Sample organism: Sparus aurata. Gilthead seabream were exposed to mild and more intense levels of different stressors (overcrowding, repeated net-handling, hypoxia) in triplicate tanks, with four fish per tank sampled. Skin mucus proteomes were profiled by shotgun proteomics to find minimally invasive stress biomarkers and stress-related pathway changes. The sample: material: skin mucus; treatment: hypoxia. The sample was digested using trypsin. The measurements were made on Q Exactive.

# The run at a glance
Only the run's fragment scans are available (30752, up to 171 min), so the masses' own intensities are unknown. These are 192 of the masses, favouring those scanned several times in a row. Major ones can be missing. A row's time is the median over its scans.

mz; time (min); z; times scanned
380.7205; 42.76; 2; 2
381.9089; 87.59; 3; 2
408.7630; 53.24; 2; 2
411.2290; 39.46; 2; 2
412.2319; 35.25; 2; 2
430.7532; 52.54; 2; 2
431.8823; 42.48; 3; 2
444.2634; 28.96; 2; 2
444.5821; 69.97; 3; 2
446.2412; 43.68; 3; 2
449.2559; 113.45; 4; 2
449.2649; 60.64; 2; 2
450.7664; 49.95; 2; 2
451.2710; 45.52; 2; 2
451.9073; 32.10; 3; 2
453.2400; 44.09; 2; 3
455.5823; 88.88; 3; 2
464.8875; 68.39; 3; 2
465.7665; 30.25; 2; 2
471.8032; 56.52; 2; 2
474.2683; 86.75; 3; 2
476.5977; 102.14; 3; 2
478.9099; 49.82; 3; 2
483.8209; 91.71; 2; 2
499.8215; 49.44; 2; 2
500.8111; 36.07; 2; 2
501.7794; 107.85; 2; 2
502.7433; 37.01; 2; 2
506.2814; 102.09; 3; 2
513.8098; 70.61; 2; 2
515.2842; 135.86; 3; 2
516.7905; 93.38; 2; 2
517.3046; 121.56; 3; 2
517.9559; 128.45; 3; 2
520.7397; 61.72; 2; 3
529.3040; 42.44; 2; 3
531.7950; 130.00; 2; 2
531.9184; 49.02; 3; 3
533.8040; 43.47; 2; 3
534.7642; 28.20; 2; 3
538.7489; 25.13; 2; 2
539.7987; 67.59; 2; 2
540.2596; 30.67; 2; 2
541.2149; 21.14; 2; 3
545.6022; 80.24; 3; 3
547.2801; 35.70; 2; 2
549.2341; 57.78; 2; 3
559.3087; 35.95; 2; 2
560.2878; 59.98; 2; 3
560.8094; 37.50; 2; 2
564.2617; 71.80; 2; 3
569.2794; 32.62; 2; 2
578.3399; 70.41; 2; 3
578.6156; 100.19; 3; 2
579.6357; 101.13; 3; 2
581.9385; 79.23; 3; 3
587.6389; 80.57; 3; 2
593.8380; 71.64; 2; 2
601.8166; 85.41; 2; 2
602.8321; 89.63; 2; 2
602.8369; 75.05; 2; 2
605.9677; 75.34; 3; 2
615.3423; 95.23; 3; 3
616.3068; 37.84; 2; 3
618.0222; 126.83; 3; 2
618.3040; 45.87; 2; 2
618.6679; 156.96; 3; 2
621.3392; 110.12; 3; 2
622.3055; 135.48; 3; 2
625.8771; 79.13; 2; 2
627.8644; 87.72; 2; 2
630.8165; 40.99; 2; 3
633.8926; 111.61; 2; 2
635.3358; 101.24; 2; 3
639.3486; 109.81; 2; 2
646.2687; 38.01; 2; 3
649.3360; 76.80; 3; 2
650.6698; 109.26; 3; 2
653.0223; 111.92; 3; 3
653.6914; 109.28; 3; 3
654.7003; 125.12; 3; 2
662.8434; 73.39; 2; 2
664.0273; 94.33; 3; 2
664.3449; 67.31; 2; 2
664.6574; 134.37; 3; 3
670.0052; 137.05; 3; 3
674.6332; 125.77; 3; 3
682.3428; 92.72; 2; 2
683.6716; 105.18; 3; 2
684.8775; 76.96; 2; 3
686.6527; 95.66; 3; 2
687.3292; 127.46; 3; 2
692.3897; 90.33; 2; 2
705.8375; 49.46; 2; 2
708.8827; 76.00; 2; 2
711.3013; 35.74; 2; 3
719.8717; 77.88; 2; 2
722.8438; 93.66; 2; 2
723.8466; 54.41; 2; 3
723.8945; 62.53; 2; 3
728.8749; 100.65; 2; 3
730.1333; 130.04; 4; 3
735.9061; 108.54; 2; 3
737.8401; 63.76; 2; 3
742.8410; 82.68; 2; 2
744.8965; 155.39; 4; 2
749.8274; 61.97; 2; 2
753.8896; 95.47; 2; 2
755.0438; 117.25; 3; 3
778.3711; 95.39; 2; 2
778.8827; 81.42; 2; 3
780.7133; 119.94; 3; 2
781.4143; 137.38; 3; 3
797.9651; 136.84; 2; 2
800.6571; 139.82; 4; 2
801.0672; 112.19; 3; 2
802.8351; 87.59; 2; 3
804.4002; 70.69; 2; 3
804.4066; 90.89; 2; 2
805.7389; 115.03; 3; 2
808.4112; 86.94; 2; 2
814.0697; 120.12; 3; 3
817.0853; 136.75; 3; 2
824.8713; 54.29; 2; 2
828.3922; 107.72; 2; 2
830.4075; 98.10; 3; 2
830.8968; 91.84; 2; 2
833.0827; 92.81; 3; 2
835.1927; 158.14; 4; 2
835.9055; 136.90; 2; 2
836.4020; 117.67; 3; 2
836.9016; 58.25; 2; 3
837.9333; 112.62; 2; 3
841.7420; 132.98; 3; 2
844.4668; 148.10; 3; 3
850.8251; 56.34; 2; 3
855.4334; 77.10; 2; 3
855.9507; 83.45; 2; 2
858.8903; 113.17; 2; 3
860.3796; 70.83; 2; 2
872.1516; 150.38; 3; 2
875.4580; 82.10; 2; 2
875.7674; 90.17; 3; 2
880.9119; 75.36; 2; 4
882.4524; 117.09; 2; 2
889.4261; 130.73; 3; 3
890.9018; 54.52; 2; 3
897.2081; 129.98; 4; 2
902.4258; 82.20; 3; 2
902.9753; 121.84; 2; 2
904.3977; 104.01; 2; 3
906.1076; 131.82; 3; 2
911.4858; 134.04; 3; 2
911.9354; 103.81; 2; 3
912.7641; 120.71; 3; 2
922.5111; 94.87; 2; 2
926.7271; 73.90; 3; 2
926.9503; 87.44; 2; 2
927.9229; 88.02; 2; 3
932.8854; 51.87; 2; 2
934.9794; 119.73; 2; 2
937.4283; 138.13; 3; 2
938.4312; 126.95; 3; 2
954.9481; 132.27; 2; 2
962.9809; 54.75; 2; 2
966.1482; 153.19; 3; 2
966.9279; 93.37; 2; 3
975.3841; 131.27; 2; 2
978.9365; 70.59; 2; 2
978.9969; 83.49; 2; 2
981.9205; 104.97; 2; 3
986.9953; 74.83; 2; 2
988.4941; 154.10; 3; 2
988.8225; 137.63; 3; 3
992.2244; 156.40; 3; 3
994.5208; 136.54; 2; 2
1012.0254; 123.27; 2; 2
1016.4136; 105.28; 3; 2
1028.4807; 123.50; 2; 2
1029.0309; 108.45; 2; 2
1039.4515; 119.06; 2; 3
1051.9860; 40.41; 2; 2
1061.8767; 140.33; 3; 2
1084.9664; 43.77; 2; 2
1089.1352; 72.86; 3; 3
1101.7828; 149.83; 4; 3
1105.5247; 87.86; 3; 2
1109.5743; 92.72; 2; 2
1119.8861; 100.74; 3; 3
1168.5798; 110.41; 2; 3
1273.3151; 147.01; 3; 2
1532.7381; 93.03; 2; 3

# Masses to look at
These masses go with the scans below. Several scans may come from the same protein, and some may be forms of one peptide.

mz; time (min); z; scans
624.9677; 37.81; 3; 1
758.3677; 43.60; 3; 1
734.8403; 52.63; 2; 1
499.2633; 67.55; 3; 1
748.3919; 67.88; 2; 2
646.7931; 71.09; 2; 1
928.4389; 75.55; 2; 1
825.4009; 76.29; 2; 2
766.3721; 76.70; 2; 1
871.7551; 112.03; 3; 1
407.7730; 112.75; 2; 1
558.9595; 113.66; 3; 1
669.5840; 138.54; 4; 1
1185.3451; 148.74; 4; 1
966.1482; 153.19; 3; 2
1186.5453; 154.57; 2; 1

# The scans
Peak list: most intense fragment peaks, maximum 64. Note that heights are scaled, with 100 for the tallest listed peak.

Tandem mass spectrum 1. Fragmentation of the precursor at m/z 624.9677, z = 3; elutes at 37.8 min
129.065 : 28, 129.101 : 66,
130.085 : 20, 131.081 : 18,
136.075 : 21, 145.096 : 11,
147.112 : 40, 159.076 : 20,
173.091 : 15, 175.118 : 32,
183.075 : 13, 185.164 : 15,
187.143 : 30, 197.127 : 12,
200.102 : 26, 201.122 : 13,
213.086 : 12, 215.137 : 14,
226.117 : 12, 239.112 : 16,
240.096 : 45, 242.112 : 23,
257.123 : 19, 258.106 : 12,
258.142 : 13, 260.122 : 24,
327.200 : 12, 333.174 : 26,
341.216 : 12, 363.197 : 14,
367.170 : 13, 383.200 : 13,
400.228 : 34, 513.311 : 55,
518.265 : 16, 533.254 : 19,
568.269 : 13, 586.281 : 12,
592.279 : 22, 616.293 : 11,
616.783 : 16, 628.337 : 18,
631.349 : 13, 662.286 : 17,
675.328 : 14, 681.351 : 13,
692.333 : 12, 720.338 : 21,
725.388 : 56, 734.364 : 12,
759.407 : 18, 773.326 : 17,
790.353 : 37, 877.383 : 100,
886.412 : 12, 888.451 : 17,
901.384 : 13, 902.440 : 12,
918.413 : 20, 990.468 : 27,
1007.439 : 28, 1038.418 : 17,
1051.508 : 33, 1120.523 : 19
Plausible peptides:
1. QLDQTLQQQQEAEGEK (0.90)
Protein: protein-tyrosine-phosphatase (PTPN6, A0A671WLW3)
Peak identities: {"y1-H2O": 129.101, "y1-NH3": 130.085, "y1": 147.112, "y2-H2O": 258.142, "y3": 333.174, "y5": 533.254, "b5-H2O": 568.269, "b5": 586.281, "b6-H2O": 681.351, "y7-NH3": 773.326, "y7": 790.353, "y8-NH3": 901.384, "y8": 918.413}

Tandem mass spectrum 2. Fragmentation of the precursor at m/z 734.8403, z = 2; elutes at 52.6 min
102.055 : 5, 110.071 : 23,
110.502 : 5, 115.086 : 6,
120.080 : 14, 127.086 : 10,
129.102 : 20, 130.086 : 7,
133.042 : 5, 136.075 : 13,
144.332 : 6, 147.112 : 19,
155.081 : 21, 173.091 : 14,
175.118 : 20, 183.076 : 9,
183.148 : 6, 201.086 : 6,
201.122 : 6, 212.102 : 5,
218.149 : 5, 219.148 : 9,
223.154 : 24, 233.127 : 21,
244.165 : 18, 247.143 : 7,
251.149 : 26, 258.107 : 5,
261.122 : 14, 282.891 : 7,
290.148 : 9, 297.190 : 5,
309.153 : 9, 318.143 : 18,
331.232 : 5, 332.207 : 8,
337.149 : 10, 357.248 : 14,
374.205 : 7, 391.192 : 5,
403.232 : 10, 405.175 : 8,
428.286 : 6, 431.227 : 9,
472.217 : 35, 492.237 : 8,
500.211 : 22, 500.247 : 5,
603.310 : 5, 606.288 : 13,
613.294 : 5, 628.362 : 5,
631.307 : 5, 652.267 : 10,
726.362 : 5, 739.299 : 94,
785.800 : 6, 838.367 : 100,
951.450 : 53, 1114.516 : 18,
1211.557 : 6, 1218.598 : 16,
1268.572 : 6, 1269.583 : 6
Plausible peptides:
1. EAGPYLVSC(cam)TSER (0.99)
Protein: protein-tyrosine-phosphatase (PTPN6, A0A671WLW3)
Peak identities: {"a1": 102.055, "GP-CO internal": 127.086, "imm(C(cam))": 133.042, "imm(Y)": 136.075, "GP internal": 155.081, "a2": 173.091, "y1": 175.118, "b2-H2O": 183.076, "b2": 201.086, "PY-CO internal": 233.127, "b3": 258.107, "PY internal": 261.122, "GPY internal": 318.143, "b4-H2O": 337.149, "PYL internal": 374.205, "y3": 391.192, "GPYL internal": 431.227, "y4": 492.237, "b5-H2O": 500.211, "a6": 603.310, "y10++": 606.288, "b6-H2O": 613.294, "b6": 631.307, "y5": 652.267, "y6": 739.299, "y7": 838.367, "y8": 951.450, "y9": 1114.516, "y10": 1211.557}

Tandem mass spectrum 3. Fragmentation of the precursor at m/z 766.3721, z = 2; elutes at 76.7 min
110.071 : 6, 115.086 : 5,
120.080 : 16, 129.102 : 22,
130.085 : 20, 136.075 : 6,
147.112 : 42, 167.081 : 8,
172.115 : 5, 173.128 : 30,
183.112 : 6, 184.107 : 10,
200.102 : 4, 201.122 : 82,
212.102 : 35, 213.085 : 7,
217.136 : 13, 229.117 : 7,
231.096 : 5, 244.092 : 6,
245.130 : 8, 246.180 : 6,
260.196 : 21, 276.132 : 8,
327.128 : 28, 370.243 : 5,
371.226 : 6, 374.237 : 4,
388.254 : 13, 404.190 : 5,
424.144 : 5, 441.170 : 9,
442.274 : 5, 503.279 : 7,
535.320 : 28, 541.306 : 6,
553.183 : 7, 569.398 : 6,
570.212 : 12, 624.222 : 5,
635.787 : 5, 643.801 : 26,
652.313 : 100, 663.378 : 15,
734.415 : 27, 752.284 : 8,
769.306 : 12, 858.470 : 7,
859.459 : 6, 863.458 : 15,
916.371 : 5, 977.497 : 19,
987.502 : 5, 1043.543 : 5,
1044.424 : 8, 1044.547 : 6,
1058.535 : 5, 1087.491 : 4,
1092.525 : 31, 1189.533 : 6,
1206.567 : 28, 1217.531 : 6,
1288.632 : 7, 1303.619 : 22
Plausible peptides:
1. DIPNDNEAQFQIK (0.99)
Protein: AP complex subunit beta (AP1B1, A0A671V489)
Peak identities: {"imm(F)": 120.080, "y1-H2O": 129.102, "y1-NH3": 130.085, "y1": 147.112, "PN-CO internal": 184.107, "AQ internal": 200.102, "a2": 201.122, "PN internal": 212.102, "b2": 229.117, "NE internal": 244.092, "y2": 260.196, "QF internal": 276.132, "PND internal": 327.128, "y3-H2O": 370.243, "y3-NH3": 371.226, "y3": 388.254, "QFQ internal": 404.190, "PNDN internal": 441.170, "y4": 535.320, "PNDNE internal": 570.212, "y11-NH3++": 643.801, "y11++": 652.313, "y5": 663.378, "y6": 734.415, "y7": 863.458, "y8": 977.497, "y9": 1092.525, "y10-NH3": 1189.533, "y10": 1206.567, "y11": 1303.619}

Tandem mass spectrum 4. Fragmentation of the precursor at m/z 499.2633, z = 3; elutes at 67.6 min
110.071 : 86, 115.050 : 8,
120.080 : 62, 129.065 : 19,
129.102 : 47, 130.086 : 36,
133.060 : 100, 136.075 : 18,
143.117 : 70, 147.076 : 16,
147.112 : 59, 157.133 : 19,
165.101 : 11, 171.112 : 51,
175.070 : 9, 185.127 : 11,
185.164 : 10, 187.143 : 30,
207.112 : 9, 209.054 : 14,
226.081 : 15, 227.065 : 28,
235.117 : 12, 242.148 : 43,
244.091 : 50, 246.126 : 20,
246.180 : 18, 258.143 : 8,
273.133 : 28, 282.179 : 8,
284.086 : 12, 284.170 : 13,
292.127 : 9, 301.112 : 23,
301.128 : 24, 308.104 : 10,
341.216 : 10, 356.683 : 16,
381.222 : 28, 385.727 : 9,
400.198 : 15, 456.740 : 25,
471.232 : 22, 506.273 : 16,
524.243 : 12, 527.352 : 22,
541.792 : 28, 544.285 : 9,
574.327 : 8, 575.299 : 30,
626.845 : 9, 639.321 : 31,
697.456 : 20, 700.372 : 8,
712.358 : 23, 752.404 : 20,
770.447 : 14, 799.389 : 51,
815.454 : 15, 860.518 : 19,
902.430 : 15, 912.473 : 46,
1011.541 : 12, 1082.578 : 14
Plausible peptides:
1. DQGIAVLSHGELEK (0.99)
Protein: Myosin-9 (MYH9, A0A671YFK1)
Peak identities: {"imm(H)": 110.071, "y1-H2O": 129.102, "y1-NH3": 130.086, "y1": 147.112, "b2-H2O": 226.081, "b2-NH3": 227.065, "GIA internal": 242.148, "b2": 244.091, "y2-H2O": 258.143, "b3-NH3": 284.086, "b3": 301.112, "GIAV internal": 341.216, "y6++": 356.683, "y7++": 400.198, "y8++": 456.740, "y9++": 506.273, "y10++": 541.792, "y5": 575.299, "y12++": 626.845, "y6": 712.358, "y7": 799.389, "y8": 912.473, "y9": 1011.541, "y10": 1082.578}

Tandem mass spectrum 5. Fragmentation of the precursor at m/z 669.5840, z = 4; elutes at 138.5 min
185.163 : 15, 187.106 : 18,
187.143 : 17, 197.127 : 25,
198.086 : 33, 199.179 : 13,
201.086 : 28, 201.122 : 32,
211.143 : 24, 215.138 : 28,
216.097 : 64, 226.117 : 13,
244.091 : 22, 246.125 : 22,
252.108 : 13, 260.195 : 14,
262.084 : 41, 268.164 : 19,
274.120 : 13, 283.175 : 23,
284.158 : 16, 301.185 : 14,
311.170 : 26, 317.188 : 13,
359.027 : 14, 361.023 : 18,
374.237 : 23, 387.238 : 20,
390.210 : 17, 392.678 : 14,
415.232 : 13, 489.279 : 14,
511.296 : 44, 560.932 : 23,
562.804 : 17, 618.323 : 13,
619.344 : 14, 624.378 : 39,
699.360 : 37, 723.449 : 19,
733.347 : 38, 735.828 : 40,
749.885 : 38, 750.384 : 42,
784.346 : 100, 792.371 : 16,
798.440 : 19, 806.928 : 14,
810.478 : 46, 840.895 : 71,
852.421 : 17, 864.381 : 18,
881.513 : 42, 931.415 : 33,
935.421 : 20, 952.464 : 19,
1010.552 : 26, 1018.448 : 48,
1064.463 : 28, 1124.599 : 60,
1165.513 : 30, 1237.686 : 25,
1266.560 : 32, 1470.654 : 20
Plausible peptides:
1. FNKVEDMAELTC(cam)LNEASVLHNLK (0.99)
Protein: Myosin-9 (MYH9, A0A671YFK1)
Peak identities: {"y2": 260.195, "y3": 374.237, "b3": 390.210, "b4": 489.279, "y4": 511.296, "y10++": 562.804, "b5": 618.323, "y11++": 619.344, "y5": 624.378, "y12++": 699.360, "y6": 723.449, "b6": 733.347, "y13++": 749.885, "y13++ iso1": 750.384, "y7": 810.478, "b7": 864.381, "y8": 881.513, "b8": 935.421, "y9": 1010.552, "b9": 1064.463, "y10": 1124.599, "y11": 1237.686}

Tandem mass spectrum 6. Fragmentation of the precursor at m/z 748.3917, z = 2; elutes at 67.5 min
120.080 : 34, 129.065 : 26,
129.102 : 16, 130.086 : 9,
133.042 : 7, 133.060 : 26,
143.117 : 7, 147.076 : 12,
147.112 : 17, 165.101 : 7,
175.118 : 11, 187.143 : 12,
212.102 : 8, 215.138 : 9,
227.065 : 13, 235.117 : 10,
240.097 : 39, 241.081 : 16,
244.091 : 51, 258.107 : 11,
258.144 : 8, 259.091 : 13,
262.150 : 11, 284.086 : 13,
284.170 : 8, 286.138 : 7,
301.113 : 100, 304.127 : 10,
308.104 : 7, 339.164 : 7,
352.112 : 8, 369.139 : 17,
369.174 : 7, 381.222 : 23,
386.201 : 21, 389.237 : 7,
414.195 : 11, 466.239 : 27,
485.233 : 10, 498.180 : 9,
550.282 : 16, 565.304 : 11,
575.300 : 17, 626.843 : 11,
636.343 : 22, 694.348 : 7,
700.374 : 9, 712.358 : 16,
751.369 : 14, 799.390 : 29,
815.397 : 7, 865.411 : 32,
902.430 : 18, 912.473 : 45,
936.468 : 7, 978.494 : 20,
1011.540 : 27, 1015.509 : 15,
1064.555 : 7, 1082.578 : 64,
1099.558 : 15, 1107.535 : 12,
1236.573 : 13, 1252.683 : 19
The same neutral mass as scan 4, in a different charge state and at about the same time. The peaks in common include that scan's y1, y5, y6, y7, y8, y9, y10 and y12++.
Plausible peptides:
1. DQGIAVLSHGELEK (0.99)
Protein: Myosin-9 (MYH9, A0A671YFK1)
Peak identities: {"y1-H2O": 129.102, "y1-NH3": 130.086, "y1": 147.112, "b2-NH3": 227.065, "b2": 244.091, "y2-H2O": 258.144, "b3-NH3": 284.086, "b3": 301.113, "a4": 386.201, "y3": 389.237, "b4": 414.195, "b5": 485.233, "y5": 575.300, "y12++": 626.843, "y6-H2O": 694.348, "y6": 712.358, "y7": 799.390, "y8": 912.473, "b10": 978.494, "y9": 1011.540, "y10": 1082.578, "b11": 1107.535, "y12": 1252.683}

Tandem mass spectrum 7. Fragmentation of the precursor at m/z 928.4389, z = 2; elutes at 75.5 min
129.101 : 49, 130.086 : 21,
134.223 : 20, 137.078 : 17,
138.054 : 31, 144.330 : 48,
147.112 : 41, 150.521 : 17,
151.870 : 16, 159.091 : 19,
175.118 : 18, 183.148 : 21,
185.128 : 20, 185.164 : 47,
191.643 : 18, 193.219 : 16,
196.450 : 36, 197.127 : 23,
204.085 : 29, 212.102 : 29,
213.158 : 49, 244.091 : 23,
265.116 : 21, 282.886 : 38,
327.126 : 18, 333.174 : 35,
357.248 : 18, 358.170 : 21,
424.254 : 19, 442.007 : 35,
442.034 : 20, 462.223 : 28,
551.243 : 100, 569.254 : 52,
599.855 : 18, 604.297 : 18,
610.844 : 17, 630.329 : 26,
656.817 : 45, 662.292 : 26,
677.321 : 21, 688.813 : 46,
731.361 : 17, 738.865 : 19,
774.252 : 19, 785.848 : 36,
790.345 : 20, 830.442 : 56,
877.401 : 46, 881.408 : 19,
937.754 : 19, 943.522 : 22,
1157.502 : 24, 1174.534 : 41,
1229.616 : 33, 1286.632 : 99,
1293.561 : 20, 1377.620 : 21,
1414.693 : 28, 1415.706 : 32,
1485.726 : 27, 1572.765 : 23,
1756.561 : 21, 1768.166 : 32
Compared with scan 1, this peptide measures about 17.02 Da lighter. Recurring here: scan 1's y1, y3 and y7. Moved by the same mass: scan 1's b5 to 569.254.
Plausible peptides:
1. (pyro)-QLDQTLQQQQEAEGEK (0.90)
Protein: protein-tyrosine-phosphatase (PTPN6, A0A671WLW3)
Peak identities: {"y1-H2O": 129.101, "y1-NH3": 130.086, "y1": 147.112, "a2": 197.127, "y3": 333.174, "y4": 462.223, "b5-H2O": 551.243, "b5": 569.254, "y6": 662.292, "y7": 790.345, "y10-NH3": 1157.502, "y10": 1174.534, "b12-NH3": 1377.620}

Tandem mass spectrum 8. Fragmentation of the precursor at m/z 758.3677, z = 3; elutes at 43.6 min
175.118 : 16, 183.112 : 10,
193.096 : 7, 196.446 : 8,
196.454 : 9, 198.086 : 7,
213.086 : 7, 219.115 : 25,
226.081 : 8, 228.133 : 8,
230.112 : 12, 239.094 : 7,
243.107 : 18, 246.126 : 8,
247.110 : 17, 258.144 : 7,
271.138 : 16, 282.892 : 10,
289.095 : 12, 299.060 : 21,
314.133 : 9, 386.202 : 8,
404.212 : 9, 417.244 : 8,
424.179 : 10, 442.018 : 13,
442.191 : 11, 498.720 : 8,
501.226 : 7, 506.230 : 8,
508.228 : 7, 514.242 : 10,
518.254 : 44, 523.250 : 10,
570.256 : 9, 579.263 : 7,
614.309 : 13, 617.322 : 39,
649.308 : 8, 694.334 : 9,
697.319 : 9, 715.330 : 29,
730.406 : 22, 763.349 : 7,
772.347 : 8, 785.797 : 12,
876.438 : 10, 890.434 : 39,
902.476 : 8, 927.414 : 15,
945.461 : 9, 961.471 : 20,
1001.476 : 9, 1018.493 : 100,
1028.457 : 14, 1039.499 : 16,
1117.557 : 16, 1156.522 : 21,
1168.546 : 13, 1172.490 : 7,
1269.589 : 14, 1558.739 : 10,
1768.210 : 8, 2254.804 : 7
Plausible peptides: no confident match

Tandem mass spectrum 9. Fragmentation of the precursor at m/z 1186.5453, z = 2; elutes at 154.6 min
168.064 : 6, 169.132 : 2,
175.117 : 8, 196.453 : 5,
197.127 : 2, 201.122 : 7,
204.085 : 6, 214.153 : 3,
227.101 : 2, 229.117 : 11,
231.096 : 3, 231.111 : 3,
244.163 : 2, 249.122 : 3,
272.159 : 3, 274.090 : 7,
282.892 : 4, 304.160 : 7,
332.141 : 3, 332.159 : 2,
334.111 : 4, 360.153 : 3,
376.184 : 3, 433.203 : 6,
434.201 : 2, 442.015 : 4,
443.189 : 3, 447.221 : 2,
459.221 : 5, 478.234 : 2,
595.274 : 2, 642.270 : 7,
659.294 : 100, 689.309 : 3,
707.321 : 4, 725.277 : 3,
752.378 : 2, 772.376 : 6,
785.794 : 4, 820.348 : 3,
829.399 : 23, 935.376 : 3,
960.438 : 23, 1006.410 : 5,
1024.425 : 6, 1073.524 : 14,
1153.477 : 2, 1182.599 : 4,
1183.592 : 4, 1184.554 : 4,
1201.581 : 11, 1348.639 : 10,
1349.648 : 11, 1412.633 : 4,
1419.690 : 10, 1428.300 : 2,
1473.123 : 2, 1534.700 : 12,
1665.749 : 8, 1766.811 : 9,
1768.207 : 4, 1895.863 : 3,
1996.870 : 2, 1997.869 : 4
Plausible peptides:
1. DLFTETMDAFQIMGIPEEER (0.99)
Protein: Myosin-9 (MYH9, A0A671YFK1)
Peak identities: {"y1": 175.117, "a2": 201.122, "PE internal": 227.101, "b2": 229.117, "TE internal": 231.096, "FT-H2O internal": 231.111, "FT internal": 249.122, "y2": 304.160, "TET internal": 332.141, "b3": 376.184, "y3": 433.203, "b4-H2O": 459.221, "y5-NH3": 642.270, "y5": 659.294, "b6-H2O": 689.309, "b6": 707.321, "y6": 772.376, "b7-H2O": 820.348, "y7": 829.399, "b8-H2O": 935.376, "y8": 960.438, "b9-H2O": 1006.410, "b9": 1024.425, "y9": 1073.524, "b10-H2O": 1153.477, "y10-NH3": 1184.554, "y10": 1201.581, "y11": 1348.639, "y11 iso1": 1349.648, "b12": 1412.633, "y12": 1419.690, "y13": 1534.700, "y14": 1665.749, "y15": 1766.811, "y17": 1996.870, "y17 iso1": 1997.869}

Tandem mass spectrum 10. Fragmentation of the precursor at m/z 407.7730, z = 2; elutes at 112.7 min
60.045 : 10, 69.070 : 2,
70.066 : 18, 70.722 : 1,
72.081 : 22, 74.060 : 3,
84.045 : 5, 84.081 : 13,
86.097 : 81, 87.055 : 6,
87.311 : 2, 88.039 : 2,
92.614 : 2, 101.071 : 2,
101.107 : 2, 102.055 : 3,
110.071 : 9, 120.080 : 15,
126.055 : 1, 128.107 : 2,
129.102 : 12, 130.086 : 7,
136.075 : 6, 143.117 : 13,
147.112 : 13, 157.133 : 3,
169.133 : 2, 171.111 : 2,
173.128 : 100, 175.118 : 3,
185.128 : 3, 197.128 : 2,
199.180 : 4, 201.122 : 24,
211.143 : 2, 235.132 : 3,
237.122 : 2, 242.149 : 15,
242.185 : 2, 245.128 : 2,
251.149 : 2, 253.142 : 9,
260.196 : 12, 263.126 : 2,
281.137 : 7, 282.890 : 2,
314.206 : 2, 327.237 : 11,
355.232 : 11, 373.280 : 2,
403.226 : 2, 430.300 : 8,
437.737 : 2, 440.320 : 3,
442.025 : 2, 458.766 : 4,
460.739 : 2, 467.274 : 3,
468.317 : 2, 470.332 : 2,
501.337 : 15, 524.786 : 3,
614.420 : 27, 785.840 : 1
Plausible peptides:
1. SLLAGLLK (0.99)
Protein: non-specific serine/threonine protein kinase (LOC115594431, A0A671TRU6)
Peak identities: {"a1": 60.045, "imm(K-NH3)": 84.081, "imm(L/I)": 86.097, "imm(K)": 101.107, "y1-H2O": 129.102, "y1-NH3": 130.086, "GL-CO internal": 143.117, "y1": 147.112, "LA-CO internal": 157.133, "GL internal": 171.111, "a2": 173.128, "LA internal": 185.128, "b2": 201.122, "LAG internal": 242.149, "y2-H2O": 242.185, "y2": 260.196, "b3": 314.206, "LLAG internal": 355.232, "y3": 373.280, "y4": 430.300, "y5": 501.337, "y6": 614.420}

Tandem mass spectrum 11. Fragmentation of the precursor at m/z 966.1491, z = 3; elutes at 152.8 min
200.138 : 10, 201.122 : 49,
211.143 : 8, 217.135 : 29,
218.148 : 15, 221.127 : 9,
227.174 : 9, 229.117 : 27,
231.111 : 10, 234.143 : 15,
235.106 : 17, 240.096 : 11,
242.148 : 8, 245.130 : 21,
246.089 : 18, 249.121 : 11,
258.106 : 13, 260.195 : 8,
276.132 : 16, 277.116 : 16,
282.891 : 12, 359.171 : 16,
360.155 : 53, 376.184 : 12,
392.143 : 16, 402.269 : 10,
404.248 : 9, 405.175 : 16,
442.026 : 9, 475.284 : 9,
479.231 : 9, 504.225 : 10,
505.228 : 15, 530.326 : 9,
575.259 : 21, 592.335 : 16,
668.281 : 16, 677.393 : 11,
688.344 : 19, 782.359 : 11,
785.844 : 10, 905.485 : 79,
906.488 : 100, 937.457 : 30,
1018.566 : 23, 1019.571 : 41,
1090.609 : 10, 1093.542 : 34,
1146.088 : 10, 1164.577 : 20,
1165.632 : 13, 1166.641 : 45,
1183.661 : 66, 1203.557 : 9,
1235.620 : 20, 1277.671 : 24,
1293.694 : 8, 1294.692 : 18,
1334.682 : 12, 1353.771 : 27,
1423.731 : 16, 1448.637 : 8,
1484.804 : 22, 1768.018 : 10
Relative to scan 9, the neutral mass is about 524.35 Da heavier. The peaks in common include that scan's b2 and b3. Shifted by that mass: that scan's y5 to 1183.661 (y10 here), y7 to 1353.771 (y12 here), y8 to 1484.804 (y13 here).
Plausible peptides:
1. DLFTETMDAFQIMGIPEEERIGLLK (0.90)
Protein: Myosin-9 (MYH9, A0A671YFK1)
Peak identities: {"a2": 201.122, "b2": 229.117, "y2": 260.195, "b3": 376.184, "y10++": 592.335, "y12++": 677.393, "y20++": 1146.088, "y10-NH3": 1166.641, "y10": 1183.661, "y23++": 1334.682, "y12": 1353.771, "y13": 1484.804}

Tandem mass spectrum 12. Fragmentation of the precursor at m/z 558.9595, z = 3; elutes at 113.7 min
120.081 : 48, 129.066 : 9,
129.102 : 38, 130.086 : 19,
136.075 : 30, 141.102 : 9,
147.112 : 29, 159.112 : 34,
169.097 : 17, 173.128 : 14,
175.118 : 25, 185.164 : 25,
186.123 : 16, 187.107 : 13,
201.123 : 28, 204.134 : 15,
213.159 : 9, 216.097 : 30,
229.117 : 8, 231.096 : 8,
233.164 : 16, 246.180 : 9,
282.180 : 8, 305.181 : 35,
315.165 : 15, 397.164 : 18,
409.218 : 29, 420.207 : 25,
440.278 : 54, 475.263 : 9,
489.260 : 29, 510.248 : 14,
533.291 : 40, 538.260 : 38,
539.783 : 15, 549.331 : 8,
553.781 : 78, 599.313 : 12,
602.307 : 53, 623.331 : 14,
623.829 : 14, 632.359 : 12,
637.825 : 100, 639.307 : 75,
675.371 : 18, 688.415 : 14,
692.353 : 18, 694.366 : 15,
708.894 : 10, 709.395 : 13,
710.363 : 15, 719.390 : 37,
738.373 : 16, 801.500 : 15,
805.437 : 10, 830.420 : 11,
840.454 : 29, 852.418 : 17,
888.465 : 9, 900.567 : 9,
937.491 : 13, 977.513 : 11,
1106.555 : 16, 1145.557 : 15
Plausible peptides:
1. VC(cam)HLLSINVTEFSR (0.99)
Protein: Myosin-9 (MYH9, A0A671YFK1)
Peak identities: {"imm(F)": 120.081, "y1": 175.118, "SIN internal": 315.165, "b3": 397.164, "y3": 409.218, "b4": 510.248, "y4": 538.260, "b5": 623.331, "y5": 639.307, "b6-H2O": 692.353, "b6": 710.363, "y6": 738.373, "b7-H2O": 805.437, "y7": 852.418, "b8": 937.491}

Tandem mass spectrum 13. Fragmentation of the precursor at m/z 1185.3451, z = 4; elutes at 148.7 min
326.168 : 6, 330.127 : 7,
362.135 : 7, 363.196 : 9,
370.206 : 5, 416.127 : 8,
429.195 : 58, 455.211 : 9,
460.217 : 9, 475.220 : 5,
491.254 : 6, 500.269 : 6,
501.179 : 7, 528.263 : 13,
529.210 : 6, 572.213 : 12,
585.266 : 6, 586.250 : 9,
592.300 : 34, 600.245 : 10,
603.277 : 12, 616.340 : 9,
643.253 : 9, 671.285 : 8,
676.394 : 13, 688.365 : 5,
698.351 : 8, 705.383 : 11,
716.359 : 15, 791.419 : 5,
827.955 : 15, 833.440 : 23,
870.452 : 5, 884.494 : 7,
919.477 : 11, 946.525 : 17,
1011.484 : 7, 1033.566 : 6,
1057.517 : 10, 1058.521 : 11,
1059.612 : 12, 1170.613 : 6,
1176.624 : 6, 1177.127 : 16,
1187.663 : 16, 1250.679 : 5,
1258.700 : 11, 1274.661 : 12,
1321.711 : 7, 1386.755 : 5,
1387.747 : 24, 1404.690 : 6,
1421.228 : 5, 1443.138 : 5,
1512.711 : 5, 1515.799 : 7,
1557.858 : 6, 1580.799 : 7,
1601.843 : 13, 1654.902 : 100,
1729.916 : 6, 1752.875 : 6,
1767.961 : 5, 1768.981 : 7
Plausible peptides: none found

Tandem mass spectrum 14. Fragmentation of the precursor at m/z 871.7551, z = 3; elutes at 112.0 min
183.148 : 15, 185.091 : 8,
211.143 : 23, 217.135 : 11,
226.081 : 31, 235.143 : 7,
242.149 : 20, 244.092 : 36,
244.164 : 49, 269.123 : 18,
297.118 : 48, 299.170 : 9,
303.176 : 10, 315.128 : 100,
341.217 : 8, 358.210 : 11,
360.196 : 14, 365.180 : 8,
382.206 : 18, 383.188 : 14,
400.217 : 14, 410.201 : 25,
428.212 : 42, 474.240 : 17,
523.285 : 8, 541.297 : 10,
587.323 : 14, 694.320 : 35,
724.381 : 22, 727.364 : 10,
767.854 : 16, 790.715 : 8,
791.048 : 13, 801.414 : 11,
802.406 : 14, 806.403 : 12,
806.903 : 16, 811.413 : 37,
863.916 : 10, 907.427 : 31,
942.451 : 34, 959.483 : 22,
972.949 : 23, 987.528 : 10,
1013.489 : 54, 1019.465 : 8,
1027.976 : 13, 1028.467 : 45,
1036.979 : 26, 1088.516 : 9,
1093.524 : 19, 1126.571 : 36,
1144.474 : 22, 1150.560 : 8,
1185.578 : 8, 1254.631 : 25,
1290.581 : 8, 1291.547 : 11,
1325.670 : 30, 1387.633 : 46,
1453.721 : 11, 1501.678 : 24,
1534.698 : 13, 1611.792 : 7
Plausible peptides:
1. ENALIQMSDGTQAQLAMSHLNGQR (0.99)
Protein: Polypyrimidine tract-binding protein 1 (PTBP1, A0A671YY51)
Peak identities: {"b2-H2O": 226.081, "IQ internal": 242.149, "b2": 244.092, "b3-H2O": 297.118, "NAL internal": 299.170, "y2": 303.176, "b3": 315.128, "y3": 360.196, "a4": 400.217, "b4-H2O": 410.201, "b4": 428.212, "y4": 474.240, "b5-H2O": 523.285, "b5": 541.297, "y5": 587.323, "y6": 724.381, "y13++": 727.364, "y15++": 806.403, "y15++ iso1": 806.903, "y7": 811.413, "y16++": 863.916, "y17++": 907.427, "y8": 942.451, "y18++": 972.949, "y9": 1013.489, "y19-H2O++": 1027.976, "y19-NH3++": 1028.467, "y19++": 1036.979, "y20++": 1093.524, "y10": 1126.571, "y22++": 1185.578, "y11": 1254.631, "y12": 1325.670, "y13": 1453.721, "y15": 1611.792}

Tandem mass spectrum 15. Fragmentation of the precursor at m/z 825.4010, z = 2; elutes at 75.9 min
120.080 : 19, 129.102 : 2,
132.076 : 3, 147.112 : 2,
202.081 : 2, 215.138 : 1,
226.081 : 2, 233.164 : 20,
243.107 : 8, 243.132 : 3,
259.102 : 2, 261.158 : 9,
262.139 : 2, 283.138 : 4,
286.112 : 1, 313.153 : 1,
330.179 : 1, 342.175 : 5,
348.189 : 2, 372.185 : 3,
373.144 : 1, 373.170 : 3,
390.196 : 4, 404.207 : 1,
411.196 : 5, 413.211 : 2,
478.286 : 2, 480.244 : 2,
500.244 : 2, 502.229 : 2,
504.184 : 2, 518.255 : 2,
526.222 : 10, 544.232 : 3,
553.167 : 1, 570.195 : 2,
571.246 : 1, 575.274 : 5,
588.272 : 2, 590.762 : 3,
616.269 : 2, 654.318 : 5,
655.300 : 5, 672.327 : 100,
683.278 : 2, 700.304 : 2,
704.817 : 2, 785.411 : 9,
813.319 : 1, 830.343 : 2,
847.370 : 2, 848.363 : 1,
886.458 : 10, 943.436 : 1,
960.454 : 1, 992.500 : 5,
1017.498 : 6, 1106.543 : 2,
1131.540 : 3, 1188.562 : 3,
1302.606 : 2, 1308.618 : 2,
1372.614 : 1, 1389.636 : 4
Plausible peptides:
1. FLSNGNMTIPGQQDK (0.99)
Protein: Myosin-9 (MYH9, A0A671YFK1)
Peak identities: {"imm(F)": 120.080, "y1-H2O": 129.102, "y1": 147.112, "SN internal": 202.081, "TI internal": 215.138, "a2": 233.164, "SNG internal": 259.102, "b2": 261.158, "y2": 262.139, "PGQ internal": 283.138, "NGN internal": 286.112, "b3-H2O": 330.179, "b3": 348.189, "y3-H2O": 372.185, "SNGN internal": 373.144, "y3-NH3": 373.170, "y3": 390.196, "PGQQ internal": 411.196, "y4-H2O": 500.244, "b5-NH3": 502.229, "y4": 518.255, "PGQQD internal": 526.222, "y5": 575.274, "b6-NH3": 616.269, "y6-H2O": 654.318, "y6-NH3": 655.300, "y6": 672.327, "y7": 785.411, "b8-H2O": 847.370, "b8-NH3": 848.363, "y8": 886.458, "b9-H2O": 960.454, "y9": 1017.498, "y10": 1131.540, "y11": 1188.562, "y12": 1302.606, "y13-NH3": 1372.614, "y13": 1389.636}

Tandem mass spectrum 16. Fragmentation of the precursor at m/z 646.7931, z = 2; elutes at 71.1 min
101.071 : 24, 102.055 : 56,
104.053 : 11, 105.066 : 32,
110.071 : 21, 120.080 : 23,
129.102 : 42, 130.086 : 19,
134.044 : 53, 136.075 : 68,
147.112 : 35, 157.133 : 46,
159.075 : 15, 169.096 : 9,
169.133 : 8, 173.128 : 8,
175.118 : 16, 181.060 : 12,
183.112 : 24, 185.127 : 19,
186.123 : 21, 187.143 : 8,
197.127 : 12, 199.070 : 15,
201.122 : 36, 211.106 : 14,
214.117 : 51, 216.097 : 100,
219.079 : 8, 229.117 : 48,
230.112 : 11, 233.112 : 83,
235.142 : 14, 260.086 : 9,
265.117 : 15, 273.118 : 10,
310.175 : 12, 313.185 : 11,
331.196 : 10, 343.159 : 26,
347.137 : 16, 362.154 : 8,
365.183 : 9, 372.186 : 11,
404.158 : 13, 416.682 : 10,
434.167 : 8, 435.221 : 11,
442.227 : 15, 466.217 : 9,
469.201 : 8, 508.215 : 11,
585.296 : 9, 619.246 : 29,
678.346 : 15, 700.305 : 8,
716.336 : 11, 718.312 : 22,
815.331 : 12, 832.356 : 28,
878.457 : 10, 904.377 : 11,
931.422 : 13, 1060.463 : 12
Plausible peptides: unidentified

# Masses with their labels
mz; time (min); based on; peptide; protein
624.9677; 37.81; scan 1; QLDQTLQQQQEAEGEK; PTPN6
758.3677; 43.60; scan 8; not assigned; -
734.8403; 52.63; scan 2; EAGPYLVSC(cam)TSER; PTPN6
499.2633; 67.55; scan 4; DQGIAVLSHGELEK; MYH9
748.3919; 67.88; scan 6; DQGIAVLSHGELEK; MYH9
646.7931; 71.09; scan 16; not assigned; -
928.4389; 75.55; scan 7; (pyro)-QLDQTLQQQQEAEGEK; PTPN6
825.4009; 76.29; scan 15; FLSNGNMTIPGQQDK; MYH9
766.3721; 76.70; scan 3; DIPNDNEAQFQIK; AP1B1
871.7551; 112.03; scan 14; ENALIQMSDGTQAQLAMSHLNGQR; PTBP1
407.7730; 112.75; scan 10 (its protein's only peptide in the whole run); SLLAGLLK; non-specific serine/threonine protein kinase (A0A671TRU6) (rests on one peptide)
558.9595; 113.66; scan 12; VC(cam)HLLSINVTEFSR; MYH9
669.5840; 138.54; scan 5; FNKVEDMAELTC(cam)LNEASVLHNLK; MYH9
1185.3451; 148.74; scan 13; not assigned; -
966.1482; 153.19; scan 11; DLFTETMDAFQIMGIPEEERIGLLK; MYH9
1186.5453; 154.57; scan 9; DLFTETMDAFQIMGIPEEER; MYH9

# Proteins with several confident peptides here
- Scans 1, 2 and 7: 2 peptides of protein-tyrosine-phosphatase (PTPN6, A0A671WLW3). These scans cover residues 227-242 and 375-387 of its 582 residues.
- Scans 4, 5, 6, 9, 11, 12 and 15: 6 peptides of Myosin-9 (MYH9, A0A671YFK1). These scans cover residues 78-100, 201-214, 307-346 and 379-392 of its 1960 residues.